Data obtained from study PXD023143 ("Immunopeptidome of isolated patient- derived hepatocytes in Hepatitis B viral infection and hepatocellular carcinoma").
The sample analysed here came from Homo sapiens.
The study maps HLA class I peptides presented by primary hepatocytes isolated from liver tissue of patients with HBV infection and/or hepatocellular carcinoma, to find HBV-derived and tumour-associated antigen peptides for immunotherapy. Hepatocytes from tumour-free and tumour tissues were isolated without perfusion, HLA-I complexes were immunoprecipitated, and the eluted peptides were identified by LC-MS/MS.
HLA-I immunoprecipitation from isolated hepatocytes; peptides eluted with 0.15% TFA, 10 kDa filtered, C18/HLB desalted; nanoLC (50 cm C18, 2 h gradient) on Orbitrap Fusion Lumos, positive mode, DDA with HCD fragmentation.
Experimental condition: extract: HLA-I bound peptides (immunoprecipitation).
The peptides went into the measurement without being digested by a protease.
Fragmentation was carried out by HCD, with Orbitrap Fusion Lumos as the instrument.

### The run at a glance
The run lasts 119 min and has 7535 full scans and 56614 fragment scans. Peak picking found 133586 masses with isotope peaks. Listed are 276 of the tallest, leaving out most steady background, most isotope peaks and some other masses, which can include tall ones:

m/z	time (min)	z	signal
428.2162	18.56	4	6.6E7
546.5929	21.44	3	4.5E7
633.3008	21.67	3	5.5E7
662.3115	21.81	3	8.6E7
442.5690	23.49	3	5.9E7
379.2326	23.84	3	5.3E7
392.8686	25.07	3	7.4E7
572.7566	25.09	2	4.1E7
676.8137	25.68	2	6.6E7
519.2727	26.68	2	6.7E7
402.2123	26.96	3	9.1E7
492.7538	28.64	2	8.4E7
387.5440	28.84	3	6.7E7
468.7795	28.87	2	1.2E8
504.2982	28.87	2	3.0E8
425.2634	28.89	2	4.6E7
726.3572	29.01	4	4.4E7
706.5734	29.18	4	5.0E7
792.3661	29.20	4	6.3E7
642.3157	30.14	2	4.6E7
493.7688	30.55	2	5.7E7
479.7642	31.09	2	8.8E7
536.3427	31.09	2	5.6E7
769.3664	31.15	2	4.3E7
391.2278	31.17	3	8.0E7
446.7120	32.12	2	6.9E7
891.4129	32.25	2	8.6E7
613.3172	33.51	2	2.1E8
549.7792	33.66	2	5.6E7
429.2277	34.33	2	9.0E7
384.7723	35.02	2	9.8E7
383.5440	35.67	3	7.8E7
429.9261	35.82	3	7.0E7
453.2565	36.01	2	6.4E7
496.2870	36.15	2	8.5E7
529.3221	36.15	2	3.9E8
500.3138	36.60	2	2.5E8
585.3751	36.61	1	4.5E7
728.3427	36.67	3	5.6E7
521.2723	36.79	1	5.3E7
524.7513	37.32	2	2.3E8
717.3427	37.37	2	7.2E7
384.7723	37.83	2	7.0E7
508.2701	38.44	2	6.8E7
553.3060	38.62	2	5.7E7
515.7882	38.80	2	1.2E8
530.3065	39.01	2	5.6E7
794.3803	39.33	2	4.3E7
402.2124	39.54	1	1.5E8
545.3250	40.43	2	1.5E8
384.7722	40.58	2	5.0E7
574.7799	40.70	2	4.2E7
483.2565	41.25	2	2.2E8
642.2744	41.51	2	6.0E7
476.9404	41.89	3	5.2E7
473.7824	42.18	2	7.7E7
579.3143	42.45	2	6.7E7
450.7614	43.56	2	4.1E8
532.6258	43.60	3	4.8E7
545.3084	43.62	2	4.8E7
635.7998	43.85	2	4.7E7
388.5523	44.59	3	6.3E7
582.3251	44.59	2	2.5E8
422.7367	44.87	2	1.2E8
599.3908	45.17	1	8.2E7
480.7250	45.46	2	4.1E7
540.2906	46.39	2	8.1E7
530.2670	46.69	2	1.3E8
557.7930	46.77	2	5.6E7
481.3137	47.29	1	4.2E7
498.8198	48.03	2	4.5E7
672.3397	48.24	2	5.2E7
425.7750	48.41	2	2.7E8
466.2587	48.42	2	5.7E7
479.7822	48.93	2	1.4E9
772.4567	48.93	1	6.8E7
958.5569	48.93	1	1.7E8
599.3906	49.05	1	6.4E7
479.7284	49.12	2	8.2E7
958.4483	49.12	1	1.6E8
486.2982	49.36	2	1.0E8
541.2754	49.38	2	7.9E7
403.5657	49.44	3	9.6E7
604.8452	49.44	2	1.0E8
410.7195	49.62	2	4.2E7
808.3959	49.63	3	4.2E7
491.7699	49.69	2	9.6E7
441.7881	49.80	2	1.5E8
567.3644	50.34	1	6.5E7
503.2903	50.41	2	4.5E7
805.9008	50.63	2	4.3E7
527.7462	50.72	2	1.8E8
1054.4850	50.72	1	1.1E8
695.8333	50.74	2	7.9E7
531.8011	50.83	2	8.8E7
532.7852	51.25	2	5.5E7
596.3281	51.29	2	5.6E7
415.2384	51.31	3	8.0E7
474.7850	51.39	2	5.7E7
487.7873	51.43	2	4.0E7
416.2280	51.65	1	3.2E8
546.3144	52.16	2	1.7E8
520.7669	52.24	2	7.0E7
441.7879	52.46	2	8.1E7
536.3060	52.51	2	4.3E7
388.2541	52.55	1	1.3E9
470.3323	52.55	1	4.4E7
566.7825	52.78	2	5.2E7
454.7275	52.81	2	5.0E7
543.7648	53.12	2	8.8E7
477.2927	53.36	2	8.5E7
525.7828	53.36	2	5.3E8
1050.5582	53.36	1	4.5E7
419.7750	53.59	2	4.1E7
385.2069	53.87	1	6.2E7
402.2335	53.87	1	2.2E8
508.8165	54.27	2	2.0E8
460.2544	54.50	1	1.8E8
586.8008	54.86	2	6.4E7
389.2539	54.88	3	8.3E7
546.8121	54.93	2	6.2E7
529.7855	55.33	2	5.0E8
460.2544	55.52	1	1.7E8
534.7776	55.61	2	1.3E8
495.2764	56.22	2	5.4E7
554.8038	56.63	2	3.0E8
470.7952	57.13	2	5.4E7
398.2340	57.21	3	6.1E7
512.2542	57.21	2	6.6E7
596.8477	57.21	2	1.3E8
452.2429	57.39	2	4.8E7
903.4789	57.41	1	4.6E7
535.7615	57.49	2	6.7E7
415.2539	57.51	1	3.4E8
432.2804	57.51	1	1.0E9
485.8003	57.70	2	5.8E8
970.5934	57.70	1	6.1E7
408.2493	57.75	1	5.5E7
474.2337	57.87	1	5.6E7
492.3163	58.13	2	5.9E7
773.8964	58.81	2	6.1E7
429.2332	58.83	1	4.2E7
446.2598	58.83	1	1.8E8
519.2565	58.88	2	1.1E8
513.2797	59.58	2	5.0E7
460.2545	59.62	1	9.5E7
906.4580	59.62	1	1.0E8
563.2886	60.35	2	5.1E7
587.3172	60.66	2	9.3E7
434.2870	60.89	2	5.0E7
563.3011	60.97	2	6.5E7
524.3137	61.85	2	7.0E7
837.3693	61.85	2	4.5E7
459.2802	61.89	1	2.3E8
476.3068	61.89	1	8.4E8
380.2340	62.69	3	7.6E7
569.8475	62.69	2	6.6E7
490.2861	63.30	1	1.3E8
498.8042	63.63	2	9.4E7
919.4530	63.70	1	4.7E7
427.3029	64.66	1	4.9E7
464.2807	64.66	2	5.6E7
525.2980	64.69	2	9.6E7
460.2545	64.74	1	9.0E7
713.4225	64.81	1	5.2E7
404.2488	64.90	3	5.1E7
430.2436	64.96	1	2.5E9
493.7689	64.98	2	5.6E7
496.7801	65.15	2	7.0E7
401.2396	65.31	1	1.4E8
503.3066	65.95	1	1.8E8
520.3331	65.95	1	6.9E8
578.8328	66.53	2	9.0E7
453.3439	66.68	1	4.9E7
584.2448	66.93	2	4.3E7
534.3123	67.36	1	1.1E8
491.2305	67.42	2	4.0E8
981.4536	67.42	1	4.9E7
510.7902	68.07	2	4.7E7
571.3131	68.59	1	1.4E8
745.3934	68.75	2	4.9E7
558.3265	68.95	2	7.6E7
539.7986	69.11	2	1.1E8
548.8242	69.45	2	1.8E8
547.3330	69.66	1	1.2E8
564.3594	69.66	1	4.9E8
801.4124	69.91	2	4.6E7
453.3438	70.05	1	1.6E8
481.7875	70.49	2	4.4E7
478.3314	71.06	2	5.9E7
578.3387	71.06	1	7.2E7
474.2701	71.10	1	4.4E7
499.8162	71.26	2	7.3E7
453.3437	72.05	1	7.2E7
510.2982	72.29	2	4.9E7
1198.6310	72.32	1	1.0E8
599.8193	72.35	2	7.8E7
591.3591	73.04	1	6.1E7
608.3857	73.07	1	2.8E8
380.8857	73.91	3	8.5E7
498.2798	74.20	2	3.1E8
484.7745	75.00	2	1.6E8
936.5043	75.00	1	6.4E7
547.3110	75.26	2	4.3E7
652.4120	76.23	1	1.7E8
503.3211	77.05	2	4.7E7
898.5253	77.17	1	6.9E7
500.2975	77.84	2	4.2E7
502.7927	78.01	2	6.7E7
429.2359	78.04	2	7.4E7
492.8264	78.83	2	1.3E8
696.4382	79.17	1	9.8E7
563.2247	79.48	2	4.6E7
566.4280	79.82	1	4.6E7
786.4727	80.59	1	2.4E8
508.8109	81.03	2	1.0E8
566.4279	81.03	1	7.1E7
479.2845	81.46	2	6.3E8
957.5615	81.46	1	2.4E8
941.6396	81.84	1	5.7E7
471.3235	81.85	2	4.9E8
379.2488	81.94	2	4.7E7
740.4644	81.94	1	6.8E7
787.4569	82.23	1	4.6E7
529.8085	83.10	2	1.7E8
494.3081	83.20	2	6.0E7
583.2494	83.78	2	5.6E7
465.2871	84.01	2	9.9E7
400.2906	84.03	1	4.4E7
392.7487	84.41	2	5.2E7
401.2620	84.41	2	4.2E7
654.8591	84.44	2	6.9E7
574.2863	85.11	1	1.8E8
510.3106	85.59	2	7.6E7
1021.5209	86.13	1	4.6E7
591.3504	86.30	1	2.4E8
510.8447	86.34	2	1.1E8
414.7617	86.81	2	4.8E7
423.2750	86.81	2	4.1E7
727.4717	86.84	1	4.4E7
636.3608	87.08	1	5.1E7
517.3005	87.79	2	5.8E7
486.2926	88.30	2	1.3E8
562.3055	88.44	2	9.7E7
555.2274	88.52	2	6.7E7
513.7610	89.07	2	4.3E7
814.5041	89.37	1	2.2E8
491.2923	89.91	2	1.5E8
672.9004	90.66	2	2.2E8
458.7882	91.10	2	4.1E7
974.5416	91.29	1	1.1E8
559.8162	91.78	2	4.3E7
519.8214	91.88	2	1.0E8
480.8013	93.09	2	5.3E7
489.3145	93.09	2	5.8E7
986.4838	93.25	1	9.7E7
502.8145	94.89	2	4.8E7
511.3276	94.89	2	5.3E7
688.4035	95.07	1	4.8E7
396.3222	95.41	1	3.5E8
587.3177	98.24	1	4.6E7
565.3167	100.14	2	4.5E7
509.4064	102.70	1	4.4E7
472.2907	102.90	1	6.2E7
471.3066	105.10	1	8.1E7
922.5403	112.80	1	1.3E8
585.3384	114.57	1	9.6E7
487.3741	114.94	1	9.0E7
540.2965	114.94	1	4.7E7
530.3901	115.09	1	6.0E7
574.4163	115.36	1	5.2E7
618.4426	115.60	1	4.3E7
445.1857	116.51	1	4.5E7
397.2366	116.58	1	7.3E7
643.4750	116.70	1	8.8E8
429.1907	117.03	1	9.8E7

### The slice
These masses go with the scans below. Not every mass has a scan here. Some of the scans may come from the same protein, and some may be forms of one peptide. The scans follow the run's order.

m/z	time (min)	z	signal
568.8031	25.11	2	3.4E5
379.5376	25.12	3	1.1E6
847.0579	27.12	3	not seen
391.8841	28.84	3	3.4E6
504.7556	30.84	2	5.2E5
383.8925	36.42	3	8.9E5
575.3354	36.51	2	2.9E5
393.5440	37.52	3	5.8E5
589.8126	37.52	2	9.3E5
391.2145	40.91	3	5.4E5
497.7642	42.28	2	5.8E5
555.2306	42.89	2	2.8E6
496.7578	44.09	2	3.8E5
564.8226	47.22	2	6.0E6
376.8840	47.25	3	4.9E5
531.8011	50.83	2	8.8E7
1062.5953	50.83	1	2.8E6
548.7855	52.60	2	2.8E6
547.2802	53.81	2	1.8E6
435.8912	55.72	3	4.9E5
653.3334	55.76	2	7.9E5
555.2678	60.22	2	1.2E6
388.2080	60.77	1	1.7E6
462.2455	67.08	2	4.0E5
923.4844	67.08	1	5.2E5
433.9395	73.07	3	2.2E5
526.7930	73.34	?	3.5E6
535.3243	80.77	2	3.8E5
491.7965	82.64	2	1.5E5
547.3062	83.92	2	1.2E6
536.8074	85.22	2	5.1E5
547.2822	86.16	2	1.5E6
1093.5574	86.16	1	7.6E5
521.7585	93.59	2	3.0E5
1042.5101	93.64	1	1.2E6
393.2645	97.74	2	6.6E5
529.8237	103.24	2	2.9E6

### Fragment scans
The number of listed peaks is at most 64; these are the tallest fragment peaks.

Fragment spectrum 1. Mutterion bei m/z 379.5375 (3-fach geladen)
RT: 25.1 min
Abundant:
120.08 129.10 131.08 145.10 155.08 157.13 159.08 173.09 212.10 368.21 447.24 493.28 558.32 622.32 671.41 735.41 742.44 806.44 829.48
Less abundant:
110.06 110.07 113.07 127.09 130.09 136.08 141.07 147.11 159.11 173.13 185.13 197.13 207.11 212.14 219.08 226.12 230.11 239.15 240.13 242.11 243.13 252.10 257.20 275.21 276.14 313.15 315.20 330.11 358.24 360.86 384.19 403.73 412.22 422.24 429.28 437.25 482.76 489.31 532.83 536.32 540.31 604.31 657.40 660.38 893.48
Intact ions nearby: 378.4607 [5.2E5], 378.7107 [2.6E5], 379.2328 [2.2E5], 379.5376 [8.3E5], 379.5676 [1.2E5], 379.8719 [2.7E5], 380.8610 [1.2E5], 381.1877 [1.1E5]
Peptide: ATASAIEAM[Oxidation]KK
Assignment confidence: 99%
Other contenders: -
Peaks accounted for:
129.10  y1-H2O
130.09  y1-NH3
131.08  int AS-CO
141.07  int AS-H2O
145.10  a2
147.11  y1
155.08  b2-H2O
157.13  int AI-CO
159.08  int AS
173.09  b2
185.13  int AI
212.10  int ASA-H2O
219.08  int AM[Oxidation]
226.12  b3-H2O
230.11  int ASA
243.13  int IE
257.20  y2-H2O
275.21  y2
276.14  int M[Oxidation]K
313.15  b4-H2O
358.24  y3-CH4SO
368.21  y6++
384.19  b5-H2O
403.73  y7++
422.24  y3
429.28  y4-CH4SO
447.24  y8++
482.76  y9++
493.28  y4
558.32  y5-CH4SO
604.31  y5-H2O
622.32  y5
671.41  y6-CH4SO
735.41  y6
742.44  y7-CH4SO
806.44  y7
829.48  y8-CH4SO
893.48  y8

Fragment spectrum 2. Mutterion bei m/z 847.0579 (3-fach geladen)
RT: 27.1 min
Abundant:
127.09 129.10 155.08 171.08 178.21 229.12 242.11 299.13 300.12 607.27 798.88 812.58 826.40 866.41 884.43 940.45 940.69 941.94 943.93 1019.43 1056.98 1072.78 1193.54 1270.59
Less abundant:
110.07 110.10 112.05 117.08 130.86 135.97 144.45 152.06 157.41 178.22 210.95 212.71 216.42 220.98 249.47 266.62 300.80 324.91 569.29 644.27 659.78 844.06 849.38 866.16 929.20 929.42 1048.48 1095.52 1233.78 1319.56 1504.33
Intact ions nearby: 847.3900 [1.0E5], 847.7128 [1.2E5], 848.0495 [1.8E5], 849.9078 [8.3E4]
Peptide: no peptide assigned

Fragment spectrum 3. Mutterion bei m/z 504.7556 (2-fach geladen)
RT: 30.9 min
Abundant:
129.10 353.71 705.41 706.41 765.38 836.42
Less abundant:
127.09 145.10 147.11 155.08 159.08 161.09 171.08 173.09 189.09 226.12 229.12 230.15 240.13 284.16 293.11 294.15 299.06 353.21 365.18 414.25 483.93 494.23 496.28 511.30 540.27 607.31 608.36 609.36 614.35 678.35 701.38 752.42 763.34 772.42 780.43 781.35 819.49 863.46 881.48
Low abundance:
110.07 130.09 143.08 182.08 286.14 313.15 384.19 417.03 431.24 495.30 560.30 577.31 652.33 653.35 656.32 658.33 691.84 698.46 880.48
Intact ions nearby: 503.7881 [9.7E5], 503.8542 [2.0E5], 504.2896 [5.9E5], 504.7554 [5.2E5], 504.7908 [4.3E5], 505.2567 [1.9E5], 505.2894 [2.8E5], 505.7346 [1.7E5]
Relative to scan 1, this peptide measures about 128.09 Da lighter. Recurring here: that scan's b2 and y1. Shifted by that mass: that scan's y3 to 294.15 (y2 here), y4 to 365.18 (y3 here), y5 to 494.23 (y4 here), y6 to 607.31 (y5 here), y7 to 678.35 (y6 here).
Peptide: ATASAIEAM[Oxidation]K
Assignment confidence: 99%
Other contenders: -
Peaks accounted for:
129.10  y1-H2O
130.09  y1-NH3
145.10  a2
147.11  y1
155.08  b2-H2O
173.09  b2
226.12  b3-H2O
230.15  y2-CH4SO
294.15  y2
313.15  b4-H2O
365.18  y3
384.19  b5-H2O
494.23  y4
607.31  y5
614.35  y6-CH4SO
678.35  y6
701.38  y7-CH4SO
765.38  y7
772.42  y8-CH4SO
836.42  y8

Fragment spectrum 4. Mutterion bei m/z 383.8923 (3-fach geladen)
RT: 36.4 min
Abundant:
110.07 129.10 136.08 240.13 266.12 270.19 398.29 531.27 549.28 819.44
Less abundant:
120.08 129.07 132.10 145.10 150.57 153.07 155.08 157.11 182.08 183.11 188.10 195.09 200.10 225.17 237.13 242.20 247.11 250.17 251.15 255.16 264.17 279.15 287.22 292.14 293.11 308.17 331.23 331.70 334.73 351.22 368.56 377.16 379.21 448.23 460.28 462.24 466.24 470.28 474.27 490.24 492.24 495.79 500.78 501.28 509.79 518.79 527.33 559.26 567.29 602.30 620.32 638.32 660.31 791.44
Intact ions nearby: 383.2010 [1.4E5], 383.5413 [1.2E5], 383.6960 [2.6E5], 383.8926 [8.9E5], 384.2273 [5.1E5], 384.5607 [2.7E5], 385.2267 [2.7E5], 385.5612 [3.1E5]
Peptide: RLKEYEKAL
Assignment confidence: 99%
Other contenders: -
Peaks accounted for:
132.10  y1
136.08  immonium Y
242.20  a2
255.16  b4-H2O++
264.17  b4++
270.19  b2
331.23  y3
398.29  b3
460.28  y4
474.27  b7++
492.24  int YEKA
500.78  b8-H2O++
501.28  b8-H2O++ iso1
509.79  b8++
527.33  b4
791.44  a6
819.44  b6

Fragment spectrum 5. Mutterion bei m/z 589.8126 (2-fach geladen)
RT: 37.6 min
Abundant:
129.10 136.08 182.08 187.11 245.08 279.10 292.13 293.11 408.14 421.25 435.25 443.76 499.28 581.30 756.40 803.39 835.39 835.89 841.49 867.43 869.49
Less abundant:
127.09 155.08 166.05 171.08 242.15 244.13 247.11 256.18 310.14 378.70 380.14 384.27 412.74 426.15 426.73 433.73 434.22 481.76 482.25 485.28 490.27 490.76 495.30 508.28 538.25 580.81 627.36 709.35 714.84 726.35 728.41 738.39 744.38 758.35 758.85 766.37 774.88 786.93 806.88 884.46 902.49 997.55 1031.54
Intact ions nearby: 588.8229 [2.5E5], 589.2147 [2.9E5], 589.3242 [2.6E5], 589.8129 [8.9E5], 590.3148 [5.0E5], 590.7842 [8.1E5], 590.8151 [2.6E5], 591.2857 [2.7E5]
Peptide: RVKENELQY
Assignment confidence: 99%
Other contenders: -
Peaks accounted for:
136.08  immonium Y
182.08  y1
256.18  b2
292.13  y2-H2O
293.11  y2-NH3
310.14  y2
378.70  b6++
384.27  b3
426.73  b7-NH3++
435.25  b7++
490.27  b8-H2O++
490.76  b8-NH3++
495.30  b4-H2O
499.28  b8++
580.81  parent-H2O++
581.30  parent-NH3++
627.36  b5
728.41  a6
738.39  b6-H2O
756.40  b6
841.49  a7
869.49  b7
997.55  b8

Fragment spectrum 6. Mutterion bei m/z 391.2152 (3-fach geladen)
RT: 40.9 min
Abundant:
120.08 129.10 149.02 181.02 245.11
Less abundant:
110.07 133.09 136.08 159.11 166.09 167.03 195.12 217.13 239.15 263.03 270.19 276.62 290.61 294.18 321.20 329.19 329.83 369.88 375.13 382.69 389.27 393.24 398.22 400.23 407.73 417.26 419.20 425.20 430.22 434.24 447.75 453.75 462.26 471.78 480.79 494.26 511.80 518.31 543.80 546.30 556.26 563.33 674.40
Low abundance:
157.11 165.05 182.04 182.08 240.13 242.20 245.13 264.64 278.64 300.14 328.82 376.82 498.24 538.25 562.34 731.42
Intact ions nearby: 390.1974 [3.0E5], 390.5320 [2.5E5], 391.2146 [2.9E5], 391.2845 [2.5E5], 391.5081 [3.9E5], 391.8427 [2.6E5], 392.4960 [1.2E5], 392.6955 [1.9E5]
Peptide: RLFEKGM[Oxidation]KF
Assignment confidence: 99%
Other contenders: -
Peaks accounted for:
120.08  immonium F
166.09  y1
242.20  a2
270.19  b2
294.18  y2
329.19  b5-NH3++
369.88  parent-CH4SO+++
389.27  a3
400.23  b3-NH3
417.26  b3
434.24  y4-CH4SO
498.24  y4
518.31  a4
546.30  b4
562.34  y5-CH4SO
674.40  b5
731.42  b6

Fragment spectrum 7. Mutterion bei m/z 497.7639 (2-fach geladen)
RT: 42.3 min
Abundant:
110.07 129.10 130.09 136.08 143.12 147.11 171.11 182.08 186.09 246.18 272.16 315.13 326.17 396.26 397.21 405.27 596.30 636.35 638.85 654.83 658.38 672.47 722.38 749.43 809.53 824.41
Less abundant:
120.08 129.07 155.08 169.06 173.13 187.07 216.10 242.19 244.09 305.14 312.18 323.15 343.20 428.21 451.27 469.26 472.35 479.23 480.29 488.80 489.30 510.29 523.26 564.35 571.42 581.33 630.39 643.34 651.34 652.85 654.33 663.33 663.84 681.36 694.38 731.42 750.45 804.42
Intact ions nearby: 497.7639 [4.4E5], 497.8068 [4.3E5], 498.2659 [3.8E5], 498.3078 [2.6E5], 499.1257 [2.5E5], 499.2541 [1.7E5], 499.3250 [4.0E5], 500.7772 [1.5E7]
Peptide: AVNEAIKSY
Assignment confidence: 99%
Other contenders: -
Peaks accounted for:
136.08  immonium Y
143.12  a2
171.11  b2
182.08  y1
397.21  y3
510.29  y4
581.33  y5
824.41  y7
Another precursor seems to contribute: GQHTVLLVK (2+), giving y1 147.11, b2 186.09, y2 246.18, b3 323.15, y4 472.35, b5 523.26, y5 571.42, b6 636.35, y6 672.47, b7 749.43, y7 809.53

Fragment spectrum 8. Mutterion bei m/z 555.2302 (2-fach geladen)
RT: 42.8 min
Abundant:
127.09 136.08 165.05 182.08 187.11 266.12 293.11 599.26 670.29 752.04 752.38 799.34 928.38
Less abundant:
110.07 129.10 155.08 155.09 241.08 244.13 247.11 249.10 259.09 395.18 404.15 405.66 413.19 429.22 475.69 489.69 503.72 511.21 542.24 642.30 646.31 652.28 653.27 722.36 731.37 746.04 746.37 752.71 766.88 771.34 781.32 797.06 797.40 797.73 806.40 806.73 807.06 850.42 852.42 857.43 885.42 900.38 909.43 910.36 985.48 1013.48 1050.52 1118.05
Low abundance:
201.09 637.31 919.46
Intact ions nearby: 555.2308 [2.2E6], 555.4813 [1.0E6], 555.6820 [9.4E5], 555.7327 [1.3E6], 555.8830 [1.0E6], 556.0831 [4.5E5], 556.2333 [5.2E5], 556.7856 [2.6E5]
Peptide: HQFEGAEEY
Assignment confidence: 99%
Other contenders: -
Peaks accounted for:
110.07  immonium H
136.08  immonium Y
182.08  y1
201.09  int AE
241.08  int EE-H2O
249.10  b2-NH3
259.09  int EE
266.12  b2
293.11  y2-H2O
395.18  b3-H2O
413.19  b3
542.24  b4
599.26  b5
642.30  a6
652.28  b6-H2O
653.27  b6-NH3
670.29  b6
771.34  a7
781.32  b7-H2O
799.34  b7
900.38  a8
910.36  b8-H2O
928.38  b8

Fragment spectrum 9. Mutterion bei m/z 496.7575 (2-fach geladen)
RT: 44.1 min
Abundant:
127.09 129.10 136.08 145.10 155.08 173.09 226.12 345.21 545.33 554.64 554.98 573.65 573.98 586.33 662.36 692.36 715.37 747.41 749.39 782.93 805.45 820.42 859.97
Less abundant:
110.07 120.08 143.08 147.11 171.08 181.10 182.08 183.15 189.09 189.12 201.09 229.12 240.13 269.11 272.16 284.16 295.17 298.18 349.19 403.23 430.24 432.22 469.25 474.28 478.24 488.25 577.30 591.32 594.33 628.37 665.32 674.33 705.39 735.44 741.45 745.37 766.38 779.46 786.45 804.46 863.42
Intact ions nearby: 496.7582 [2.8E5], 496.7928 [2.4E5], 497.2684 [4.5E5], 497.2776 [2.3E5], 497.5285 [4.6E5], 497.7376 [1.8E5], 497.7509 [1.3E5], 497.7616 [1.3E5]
Compared with scan 3, this peptide measures about 16.00 Da lighter. Recurring here: that scan's b2 and y1. Moved by the same mass: scan 3's y3 to 349.19, y4 to 478.24, y5 to 591.32, y6 to 662.36, y7 to 749.39.
Peptide: ATASAIEAMK
Assignment confidence: 99%
Other contenders: -
Peaks accounted for:
129.10  y1-H2O
145.10  a2
147.11  y1
155.08  b2-H2O
173.09  b2
226.12  b3-H2O
272.16  int SAI
349.19  y3
478.24  y4
591.32  y5
662.36  y6
749.39  y7
820.42  y8

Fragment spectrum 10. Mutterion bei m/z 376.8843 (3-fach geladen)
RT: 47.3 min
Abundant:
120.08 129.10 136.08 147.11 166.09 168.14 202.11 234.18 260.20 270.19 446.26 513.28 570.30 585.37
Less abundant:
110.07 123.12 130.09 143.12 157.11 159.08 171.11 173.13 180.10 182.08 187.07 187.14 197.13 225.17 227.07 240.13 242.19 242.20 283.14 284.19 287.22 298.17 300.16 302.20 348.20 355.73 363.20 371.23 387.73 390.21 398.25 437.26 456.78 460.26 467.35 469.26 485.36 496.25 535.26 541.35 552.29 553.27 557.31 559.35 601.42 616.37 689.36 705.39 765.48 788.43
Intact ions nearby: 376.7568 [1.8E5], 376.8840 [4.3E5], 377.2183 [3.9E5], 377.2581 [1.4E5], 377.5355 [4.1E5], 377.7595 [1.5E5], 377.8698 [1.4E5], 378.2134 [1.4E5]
Peptide: RIQDGLGELK
Assignment confidence: 99%
Other contenders: -
Peaks accounted for:
129.10  y1-H2O
130.09  y1-NH3
147.11  y1
242.19  y2-H2O
242.20  a2
260.20  y2
270.19  b2
300.16  int LGE
371.23  y3-H2O
398.25  b3
446.26  y4
496.25  b4-NH3
513.28  b4
552.29  b5-H2O
553.27  b5-NH3
559.35  y5
570.30  b5
616.37  y6

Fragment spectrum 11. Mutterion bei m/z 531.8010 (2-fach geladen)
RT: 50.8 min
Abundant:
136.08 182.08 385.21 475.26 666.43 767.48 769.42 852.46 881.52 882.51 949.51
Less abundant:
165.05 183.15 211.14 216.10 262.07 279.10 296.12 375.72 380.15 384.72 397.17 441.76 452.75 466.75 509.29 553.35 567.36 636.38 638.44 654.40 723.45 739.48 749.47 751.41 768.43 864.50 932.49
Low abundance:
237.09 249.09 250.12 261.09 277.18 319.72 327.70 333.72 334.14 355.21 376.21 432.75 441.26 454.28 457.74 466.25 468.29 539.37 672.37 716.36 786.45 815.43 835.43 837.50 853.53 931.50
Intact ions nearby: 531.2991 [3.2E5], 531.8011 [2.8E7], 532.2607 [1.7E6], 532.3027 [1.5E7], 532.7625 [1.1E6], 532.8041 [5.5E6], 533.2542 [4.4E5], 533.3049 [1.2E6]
Peptide: IPTRVVTNY
Assignment confidence: 99%
Other contenders: -
Peaks accounted for:
136.08  immonium Y
182.08  y1
183.15  a2
211.14  b2
216.10  int TN
279.10  y2-NH3
296.12  y2
333.72  b6++
355.21  int PTR
376.21  y6++
380.15  y3-NH3
397.17  y3
432.75  b8-NH3++
441.26  b8++
454.28  int PTRV
466.25  y8-H2O++
466.75  y8-NH3++
468.29  b4
475.26  y8++
539.37  a5
553.35  int PTRVV
567.36  b5
638.44  a6
654.40  int PTRVVT
666.43  b6
739.48  a7
749.47  b7-H2O
751.41  y6
767.48  b7
835.43  y7-NH3
852.46  y7
853.53  a8
864.50  b8-NH3
881.52  b8
931.50  y8-H2O
932.49  y8-NH3
949.51  y8

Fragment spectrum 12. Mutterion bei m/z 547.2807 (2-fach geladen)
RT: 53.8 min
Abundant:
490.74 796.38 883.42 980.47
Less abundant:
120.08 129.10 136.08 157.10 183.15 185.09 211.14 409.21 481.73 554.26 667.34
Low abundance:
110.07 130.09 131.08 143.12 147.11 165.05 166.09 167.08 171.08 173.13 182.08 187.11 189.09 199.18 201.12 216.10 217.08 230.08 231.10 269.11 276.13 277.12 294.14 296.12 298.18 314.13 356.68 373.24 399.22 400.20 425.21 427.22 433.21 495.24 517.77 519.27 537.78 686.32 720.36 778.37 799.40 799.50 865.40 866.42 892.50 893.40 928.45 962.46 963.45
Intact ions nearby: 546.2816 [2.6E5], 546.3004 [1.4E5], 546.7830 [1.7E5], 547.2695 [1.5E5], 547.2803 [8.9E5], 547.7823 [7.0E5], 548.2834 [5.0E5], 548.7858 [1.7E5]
Peptide: LPSELERSY
Assignment confidence: 99%
Other contenders: -
Peaks accounted for:
136.08  immonium Y
157.10  int PS-CO
167.08  int PS-H2O
182.08  y1
183.15  a2
185.09  int PS
189.09  int SE-CO
211.14  b2
217.08  int SE
269.11  y2
296.12  int PSE-H2O
298.18  b3
314.13  int PSE
399.22  a4
409.21  b4-H2O
425.21  y3
427.22  b4
433.21  y7-H2O++
481.73  y8-H2O++
490.74  y8++
554.26  y4
667.34  y5
778.37  y6-H2O
796.38  y6
865.40  y7-H2O
883.42  y7
962.46  y8-H2O
963.45  y8-NH3
980.47  y8

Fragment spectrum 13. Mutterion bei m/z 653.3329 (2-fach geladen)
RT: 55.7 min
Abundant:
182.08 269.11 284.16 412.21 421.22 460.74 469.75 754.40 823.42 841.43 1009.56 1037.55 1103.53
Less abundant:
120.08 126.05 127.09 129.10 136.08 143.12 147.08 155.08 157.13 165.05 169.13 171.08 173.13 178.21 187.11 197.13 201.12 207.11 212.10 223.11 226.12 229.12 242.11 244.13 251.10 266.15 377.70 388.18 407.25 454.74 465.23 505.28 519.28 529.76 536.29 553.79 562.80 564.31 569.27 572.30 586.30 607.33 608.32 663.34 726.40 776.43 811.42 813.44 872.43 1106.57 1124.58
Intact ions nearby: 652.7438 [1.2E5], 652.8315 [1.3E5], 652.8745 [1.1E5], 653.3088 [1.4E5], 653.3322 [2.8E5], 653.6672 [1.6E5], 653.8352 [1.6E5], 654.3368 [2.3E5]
Peptide: RLHEAFSPVSY
Assignment confidence: 99%
Other contenders: -
Peaks accounted for:
120.08  immonium F
136.08  immonium Y
169.13  int PV-CO
182.08  y1
187.11  int VS
197.13  int PV
251.10  y2-H2O
266.15  int SPV-H2O
269.11  y2
284.16  int SPV
377.70  b6++
407.25  b3
412.21  b7-H2O++
421.22  b7++
460.74  b8-H2O++
465.23  y4
469.75  b8++
519.28  b9++
536.29  b4
553.79  b10-H2O++
562.80  b10++
607.33  b5
726.40  a6
754.40  b6
813.44  a7
823.42  b7-H2O
841.43  b7
1009.56  a9
1037.55  b9
1106.57  b10-H2O
1124.58  b10

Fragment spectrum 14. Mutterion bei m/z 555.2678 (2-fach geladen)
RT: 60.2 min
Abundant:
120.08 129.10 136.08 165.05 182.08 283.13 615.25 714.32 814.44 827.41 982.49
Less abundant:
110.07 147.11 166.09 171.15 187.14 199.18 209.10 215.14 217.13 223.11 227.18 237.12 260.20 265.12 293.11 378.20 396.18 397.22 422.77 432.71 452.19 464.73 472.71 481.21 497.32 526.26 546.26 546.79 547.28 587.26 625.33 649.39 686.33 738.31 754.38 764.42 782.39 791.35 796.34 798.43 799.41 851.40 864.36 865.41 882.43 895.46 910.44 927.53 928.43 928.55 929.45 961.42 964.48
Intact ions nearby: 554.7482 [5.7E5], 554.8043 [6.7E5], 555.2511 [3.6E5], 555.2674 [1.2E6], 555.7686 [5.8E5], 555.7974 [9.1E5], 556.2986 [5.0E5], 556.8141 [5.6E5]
Peptide: HAQDYVLTY
Assignment confidence: 99%
Other contenders: -
Peaks accounted for:
110.07  immonium H
136.08  immonium Y
182.08  y1
187.14  int LT-CO
209.10  b2
215.14  int LT
265.12  y2-H2O
283.13  y2
378.20  y3-H2O
452.19  b4
464.73  b8++
546.26  parent-H2O++
587.26  a5
615.25  b5
686.33  a6
714.32  b6
799.41  a7
827.41  b7
910.44  b8-H2O

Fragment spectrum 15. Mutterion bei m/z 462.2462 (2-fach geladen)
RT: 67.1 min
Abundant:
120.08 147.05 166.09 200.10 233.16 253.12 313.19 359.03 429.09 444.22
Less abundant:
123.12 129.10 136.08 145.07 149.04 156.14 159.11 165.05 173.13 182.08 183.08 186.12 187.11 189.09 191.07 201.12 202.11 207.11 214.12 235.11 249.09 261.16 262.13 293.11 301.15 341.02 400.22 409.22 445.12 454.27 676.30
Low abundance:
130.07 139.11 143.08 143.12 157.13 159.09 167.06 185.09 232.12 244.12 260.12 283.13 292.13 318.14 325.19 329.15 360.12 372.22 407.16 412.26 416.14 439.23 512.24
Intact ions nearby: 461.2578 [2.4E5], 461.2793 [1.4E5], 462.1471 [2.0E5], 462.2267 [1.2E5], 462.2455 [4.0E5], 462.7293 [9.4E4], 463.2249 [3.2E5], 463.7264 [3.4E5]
Peptide: AQLVTGTSF
Assignment confidence: 99%
Other contenders: -
Peaks accounted for:
120.08  immonium F
166.09  y1
183.08  b2-NH3
200.10  b2
235.11  y2-H2O
253.12  y2
260.12  int TGT
313.19  b3
412.26  b4
512.24  y5

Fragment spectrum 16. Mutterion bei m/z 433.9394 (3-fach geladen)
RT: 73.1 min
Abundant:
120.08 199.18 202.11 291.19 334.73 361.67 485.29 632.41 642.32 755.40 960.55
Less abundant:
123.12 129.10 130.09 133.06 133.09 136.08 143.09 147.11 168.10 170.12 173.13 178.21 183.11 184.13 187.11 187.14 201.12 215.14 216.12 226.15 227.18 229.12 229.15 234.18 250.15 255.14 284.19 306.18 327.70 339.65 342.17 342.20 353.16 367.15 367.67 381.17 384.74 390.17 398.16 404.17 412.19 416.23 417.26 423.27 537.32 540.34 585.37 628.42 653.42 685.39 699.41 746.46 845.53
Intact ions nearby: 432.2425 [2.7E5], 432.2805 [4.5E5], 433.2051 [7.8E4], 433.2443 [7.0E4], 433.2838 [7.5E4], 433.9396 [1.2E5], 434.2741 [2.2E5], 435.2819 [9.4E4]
Peptide: ILLDVNPKFLK
Assignment confidence: 99%
Other contenders: -
Peaks accounted for:
120.08  immonium F
129.10  y1-H2O
130.09  y1-NH3
147.11  y1
199.18  a2
227.18  b2
342.20  int LLD
423.27  y7++
537.32  y9++
632.41  y5
746.46  y6
845.53  y7
960.55  y8

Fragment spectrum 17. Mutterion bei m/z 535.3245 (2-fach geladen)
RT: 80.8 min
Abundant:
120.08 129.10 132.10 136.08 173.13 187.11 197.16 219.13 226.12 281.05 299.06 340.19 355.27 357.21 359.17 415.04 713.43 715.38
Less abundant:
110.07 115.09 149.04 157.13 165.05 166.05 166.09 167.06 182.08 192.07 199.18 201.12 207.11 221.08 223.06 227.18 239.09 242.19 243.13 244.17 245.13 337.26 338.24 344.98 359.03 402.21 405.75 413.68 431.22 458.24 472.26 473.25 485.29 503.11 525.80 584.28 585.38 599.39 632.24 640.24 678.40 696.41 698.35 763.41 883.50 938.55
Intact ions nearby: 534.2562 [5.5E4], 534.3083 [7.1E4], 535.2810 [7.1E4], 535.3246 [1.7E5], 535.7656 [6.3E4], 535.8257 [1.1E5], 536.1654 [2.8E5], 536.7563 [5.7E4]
Peptide: KLLPFNPQL
Assignment confidence: 99%
Other contenders: -
Peaks accounted for:
120.08  immonium F
132.10  y1
242.19  b2
243.13  y2-NH3
337.26  b3-H2O
338.24  b3-NH3
340.19  y3-NH3
355.27  b3
357.21  y3
359.17  int PFN
405.75  b7++
472.26  int LPFN
584.28  int PFNPQ
599.39  b5
696.41  b6-NH3
698.35  y6-NH3
713.43  b6
715.38  y6
938.55  b8

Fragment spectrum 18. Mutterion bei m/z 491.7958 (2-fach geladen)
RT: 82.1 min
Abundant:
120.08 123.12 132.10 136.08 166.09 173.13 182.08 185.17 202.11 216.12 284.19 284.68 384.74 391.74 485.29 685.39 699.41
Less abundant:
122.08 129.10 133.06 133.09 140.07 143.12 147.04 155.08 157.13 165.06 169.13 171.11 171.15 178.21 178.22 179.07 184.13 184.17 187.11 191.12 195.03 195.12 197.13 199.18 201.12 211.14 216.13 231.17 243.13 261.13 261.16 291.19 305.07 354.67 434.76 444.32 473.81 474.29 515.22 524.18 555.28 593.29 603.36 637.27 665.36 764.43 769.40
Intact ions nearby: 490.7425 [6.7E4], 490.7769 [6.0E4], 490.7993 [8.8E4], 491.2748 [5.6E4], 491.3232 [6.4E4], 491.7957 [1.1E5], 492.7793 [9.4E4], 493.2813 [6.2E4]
Peptide: none found

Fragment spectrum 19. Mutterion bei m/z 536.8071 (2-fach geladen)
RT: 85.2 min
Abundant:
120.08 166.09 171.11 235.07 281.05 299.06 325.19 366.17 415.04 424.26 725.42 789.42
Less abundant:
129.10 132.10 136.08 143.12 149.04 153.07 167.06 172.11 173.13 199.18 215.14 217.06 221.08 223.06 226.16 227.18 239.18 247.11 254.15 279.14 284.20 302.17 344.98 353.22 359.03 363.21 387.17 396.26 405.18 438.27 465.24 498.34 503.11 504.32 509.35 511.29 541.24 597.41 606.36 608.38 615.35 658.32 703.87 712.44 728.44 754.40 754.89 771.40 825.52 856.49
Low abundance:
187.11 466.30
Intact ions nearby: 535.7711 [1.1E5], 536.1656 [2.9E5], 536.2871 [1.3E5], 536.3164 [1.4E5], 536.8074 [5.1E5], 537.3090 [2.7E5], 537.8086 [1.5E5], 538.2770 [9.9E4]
Peptide: VALPGVAVSM[Oxidation]L
Assignment confidence: 99%
Other contenders: -
Peaks accounted for:
132.10  y1
143.12  a2
171.11  b2
215.14  y2-CH4SO
254.15  int PGV
279.14  y2
284.20  b3
302.17  y3-CH4SO
325.19  int PGVA
366.17  y3
405.18  int AVSM[Oxidation]
424.26  int PGVAV
438.27  b5
465.24  y4
511.29  int PGVAVS
608.38  b7
725.42  y8-CH4SO
771.40  y8-H2O
789.42  y8

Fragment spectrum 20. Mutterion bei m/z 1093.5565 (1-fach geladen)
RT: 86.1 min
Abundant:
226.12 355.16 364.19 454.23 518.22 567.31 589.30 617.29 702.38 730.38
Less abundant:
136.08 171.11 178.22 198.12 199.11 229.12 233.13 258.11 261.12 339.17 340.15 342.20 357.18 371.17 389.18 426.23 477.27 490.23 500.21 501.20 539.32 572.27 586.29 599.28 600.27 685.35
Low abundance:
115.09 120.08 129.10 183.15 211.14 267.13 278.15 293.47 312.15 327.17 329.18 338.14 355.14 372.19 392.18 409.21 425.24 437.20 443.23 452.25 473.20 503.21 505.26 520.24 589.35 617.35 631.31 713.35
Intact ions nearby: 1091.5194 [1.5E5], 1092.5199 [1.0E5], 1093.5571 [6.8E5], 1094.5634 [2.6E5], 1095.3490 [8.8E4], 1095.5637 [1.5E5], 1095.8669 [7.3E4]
Peptide: YPQEVIPTF
Assignment confidence: 99%
Other contenders: -
Peaks accounted for:
120.08  immonium F
136.08  immonium Y
233.13  a2
261.12  b2
267.13  y2
339.17  int QEV-H2O
342.20  int EVI
355.16  int PQE
357.18  int QEV
364.19  y3
389.18  b3
454.23  int PQEV
477.27  y4
490.23  a4
500.21  b4-H2O
501.20  b4-NH3
518.22  b4
567.31  int PQEVI
589.30  a5
599.28  b5-H2O
600.27  b5-NH3
617.29  b5
702.38  a6
713.35  b6-NH3
730.38  b6

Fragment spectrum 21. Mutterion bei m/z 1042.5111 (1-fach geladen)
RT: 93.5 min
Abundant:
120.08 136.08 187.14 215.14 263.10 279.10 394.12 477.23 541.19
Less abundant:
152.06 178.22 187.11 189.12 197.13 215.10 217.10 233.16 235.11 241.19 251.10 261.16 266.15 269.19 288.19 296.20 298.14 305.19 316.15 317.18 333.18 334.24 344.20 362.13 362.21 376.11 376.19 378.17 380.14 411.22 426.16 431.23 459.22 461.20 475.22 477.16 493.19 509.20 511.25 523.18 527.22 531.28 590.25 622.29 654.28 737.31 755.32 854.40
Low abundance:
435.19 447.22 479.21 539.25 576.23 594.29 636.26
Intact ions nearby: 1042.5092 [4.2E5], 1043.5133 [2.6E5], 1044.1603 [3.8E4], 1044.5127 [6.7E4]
Peptide: TLFDYDVGL
Assignment confidence: 99%
Other contenders: -
Peaks accounted for:
120.08  immonium F
136.08  immonium Y
187.14  a2
189.12  y2
215.14  b2
288.19  y3
362.21  b3
376.19  int LFD
378.17  int YDV
394.12  int DYD
426.16  int FDY
435.19  int YDVG
459.22  b4-H2O
477.23  b4
493.19  int DYDV
539.25  int LFDY
541.19  int FDYD
622.29  b5-H2O
737.31  b6-H2O
755.32  b6
854.40  b7

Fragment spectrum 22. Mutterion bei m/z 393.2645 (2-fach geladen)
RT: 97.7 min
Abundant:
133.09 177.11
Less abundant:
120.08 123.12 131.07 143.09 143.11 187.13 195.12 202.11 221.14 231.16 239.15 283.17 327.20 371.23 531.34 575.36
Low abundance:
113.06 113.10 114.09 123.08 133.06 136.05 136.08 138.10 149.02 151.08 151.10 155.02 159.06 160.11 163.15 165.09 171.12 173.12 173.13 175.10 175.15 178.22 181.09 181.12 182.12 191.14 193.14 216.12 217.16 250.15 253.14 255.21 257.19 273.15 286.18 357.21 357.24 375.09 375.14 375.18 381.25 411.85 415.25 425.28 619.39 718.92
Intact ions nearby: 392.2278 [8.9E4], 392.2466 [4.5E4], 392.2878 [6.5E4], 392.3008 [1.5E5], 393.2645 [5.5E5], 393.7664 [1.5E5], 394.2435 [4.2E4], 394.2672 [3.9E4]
Peptide: unknown

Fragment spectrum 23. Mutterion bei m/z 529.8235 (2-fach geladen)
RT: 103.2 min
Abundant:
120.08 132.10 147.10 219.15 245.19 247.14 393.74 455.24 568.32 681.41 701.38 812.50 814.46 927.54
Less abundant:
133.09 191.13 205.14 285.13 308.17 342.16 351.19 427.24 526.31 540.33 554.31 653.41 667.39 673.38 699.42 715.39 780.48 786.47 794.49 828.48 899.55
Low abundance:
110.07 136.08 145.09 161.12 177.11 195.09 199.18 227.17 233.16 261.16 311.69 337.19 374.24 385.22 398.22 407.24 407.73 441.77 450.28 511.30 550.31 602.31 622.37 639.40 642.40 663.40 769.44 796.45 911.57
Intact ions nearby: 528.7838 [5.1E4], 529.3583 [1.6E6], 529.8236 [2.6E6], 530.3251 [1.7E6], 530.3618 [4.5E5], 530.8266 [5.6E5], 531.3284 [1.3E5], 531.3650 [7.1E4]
Peptide: FVLGHFILL
Assignment confidence: 99%
Other contenders: -
Peaks accounted for:
110.07  immonium H
120.08  immonium F
132.10  y1
195.09  int GH
219.15  a2
227.17  y2-H2O
233.16  int FI-CO
245.19  y2
247.14  b2
261.16  int FI
285.13  int HF
308.17  int LGH
342.16  int GHF
351.19  b6++
374.24  int FIL
398.22  int HFI
407.24  int VLGH
407.73  b7++
455.24  int LGHF
511.30  int HFIL
526.31  a5
554.31  b5
642.40  y5
673.38  a6
699.42  y6
701.38  b6
786.47  a7
796.45  b7-H2O
812.50  y7
814.46  b7
899.55  a8
911.57  y8
927.54  b8

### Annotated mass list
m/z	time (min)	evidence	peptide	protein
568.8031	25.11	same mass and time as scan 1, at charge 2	ATASAIEAM[Oxidation]KK	TRIOBP
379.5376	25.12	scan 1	ATASAIEAM[Oxidation]KK	TRIOBP
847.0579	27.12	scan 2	unknown	-
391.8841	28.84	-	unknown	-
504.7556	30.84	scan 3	ATASAIEAM[Oxidation]K	TRIOBP
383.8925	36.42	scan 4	RLKEYEKAL	FIS1
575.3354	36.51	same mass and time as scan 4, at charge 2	RLKEYEKAL	FIS1
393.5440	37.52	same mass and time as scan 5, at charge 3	RVKENELQY	TRIOBP
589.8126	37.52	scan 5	RVKENELQY	TRIOBP
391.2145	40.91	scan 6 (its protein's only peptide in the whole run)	RLFEKGM[Oxidation]KF	UFL1 (rests on one peptide)
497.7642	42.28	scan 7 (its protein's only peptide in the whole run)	AVNEAIKSY	SMC2 (rests on one peptide)
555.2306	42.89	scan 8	HQFEGAEEY	F12
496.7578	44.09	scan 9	ATASAIEAMK	TRIOBP
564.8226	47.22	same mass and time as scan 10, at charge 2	RIQDGLGELK	CUL1
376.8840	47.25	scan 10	RIQDGLGELK	CUL1
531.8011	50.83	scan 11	IPTRVVTNY	TGM2
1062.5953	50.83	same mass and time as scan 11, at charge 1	IPTRVVTNY	TGM2
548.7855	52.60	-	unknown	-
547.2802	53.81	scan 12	LPSELERSY	CUL1
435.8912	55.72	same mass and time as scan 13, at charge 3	RLHEAFSPVSY	F12
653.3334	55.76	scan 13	RLHEAFSPVSY	F12
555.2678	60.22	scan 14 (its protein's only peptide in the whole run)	HAQDYVLTY	DSC2 (rests on one peptide)
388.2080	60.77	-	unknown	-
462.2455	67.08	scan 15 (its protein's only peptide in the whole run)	AQLVTGTSF	ADAM15 (rests on one peptide)
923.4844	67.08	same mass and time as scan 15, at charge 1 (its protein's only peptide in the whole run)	AQLVTGTSF	ADAM15 (rests on one peptide)
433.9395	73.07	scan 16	ILLDVNPKFLK	TGM2
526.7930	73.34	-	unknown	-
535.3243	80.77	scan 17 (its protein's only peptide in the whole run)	KLLPFNPQL	ENDOD1 (rests on one peptide)
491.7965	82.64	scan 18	unknown	-
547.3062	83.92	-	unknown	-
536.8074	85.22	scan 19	VALPGVAVSM[Oxidation]L	COX6A1
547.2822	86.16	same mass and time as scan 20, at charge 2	YPQEVIPTF	MCM4
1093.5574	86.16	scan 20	YPQEVIPTF	MCM4
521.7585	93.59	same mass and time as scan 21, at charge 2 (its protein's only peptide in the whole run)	TLFDYDVGL	UHRF2 (rests on one peptide)
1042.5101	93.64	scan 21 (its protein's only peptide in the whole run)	TLFDYDVGL	UHRF2 (rests on one peptide)
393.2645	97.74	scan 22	unknown	-
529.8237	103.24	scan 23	FVLGHFILL	TGM2

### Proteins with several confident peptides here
- Scans 1, 3, 5 and 9: 3 peptides of TRIO and F-actin-binding protein (TRIOBP, Q9H2D6). These scans cover residues 2154-2164 and 2287-2295 of its 2365 residues.
- Scans 8 and 13: 2 peptides of Coagulation factor XII (F12, P00748). These scans cover residues 448-458 and 507-515 of its 615 residues.
- Scans 10 and 12: 2 peptides of Cullin-1 (CUL1, Q13616). These scans cover residues 328-337 and 555-563 of its 776 residues.
- Scans 11, 16 and 23: 3 peptides of Protein-glutamine gamma-glutamyltransferase 2 (TGM2, P21980). These scans cover residues 130-138, 195-205 and 293-301 of its 687 residues.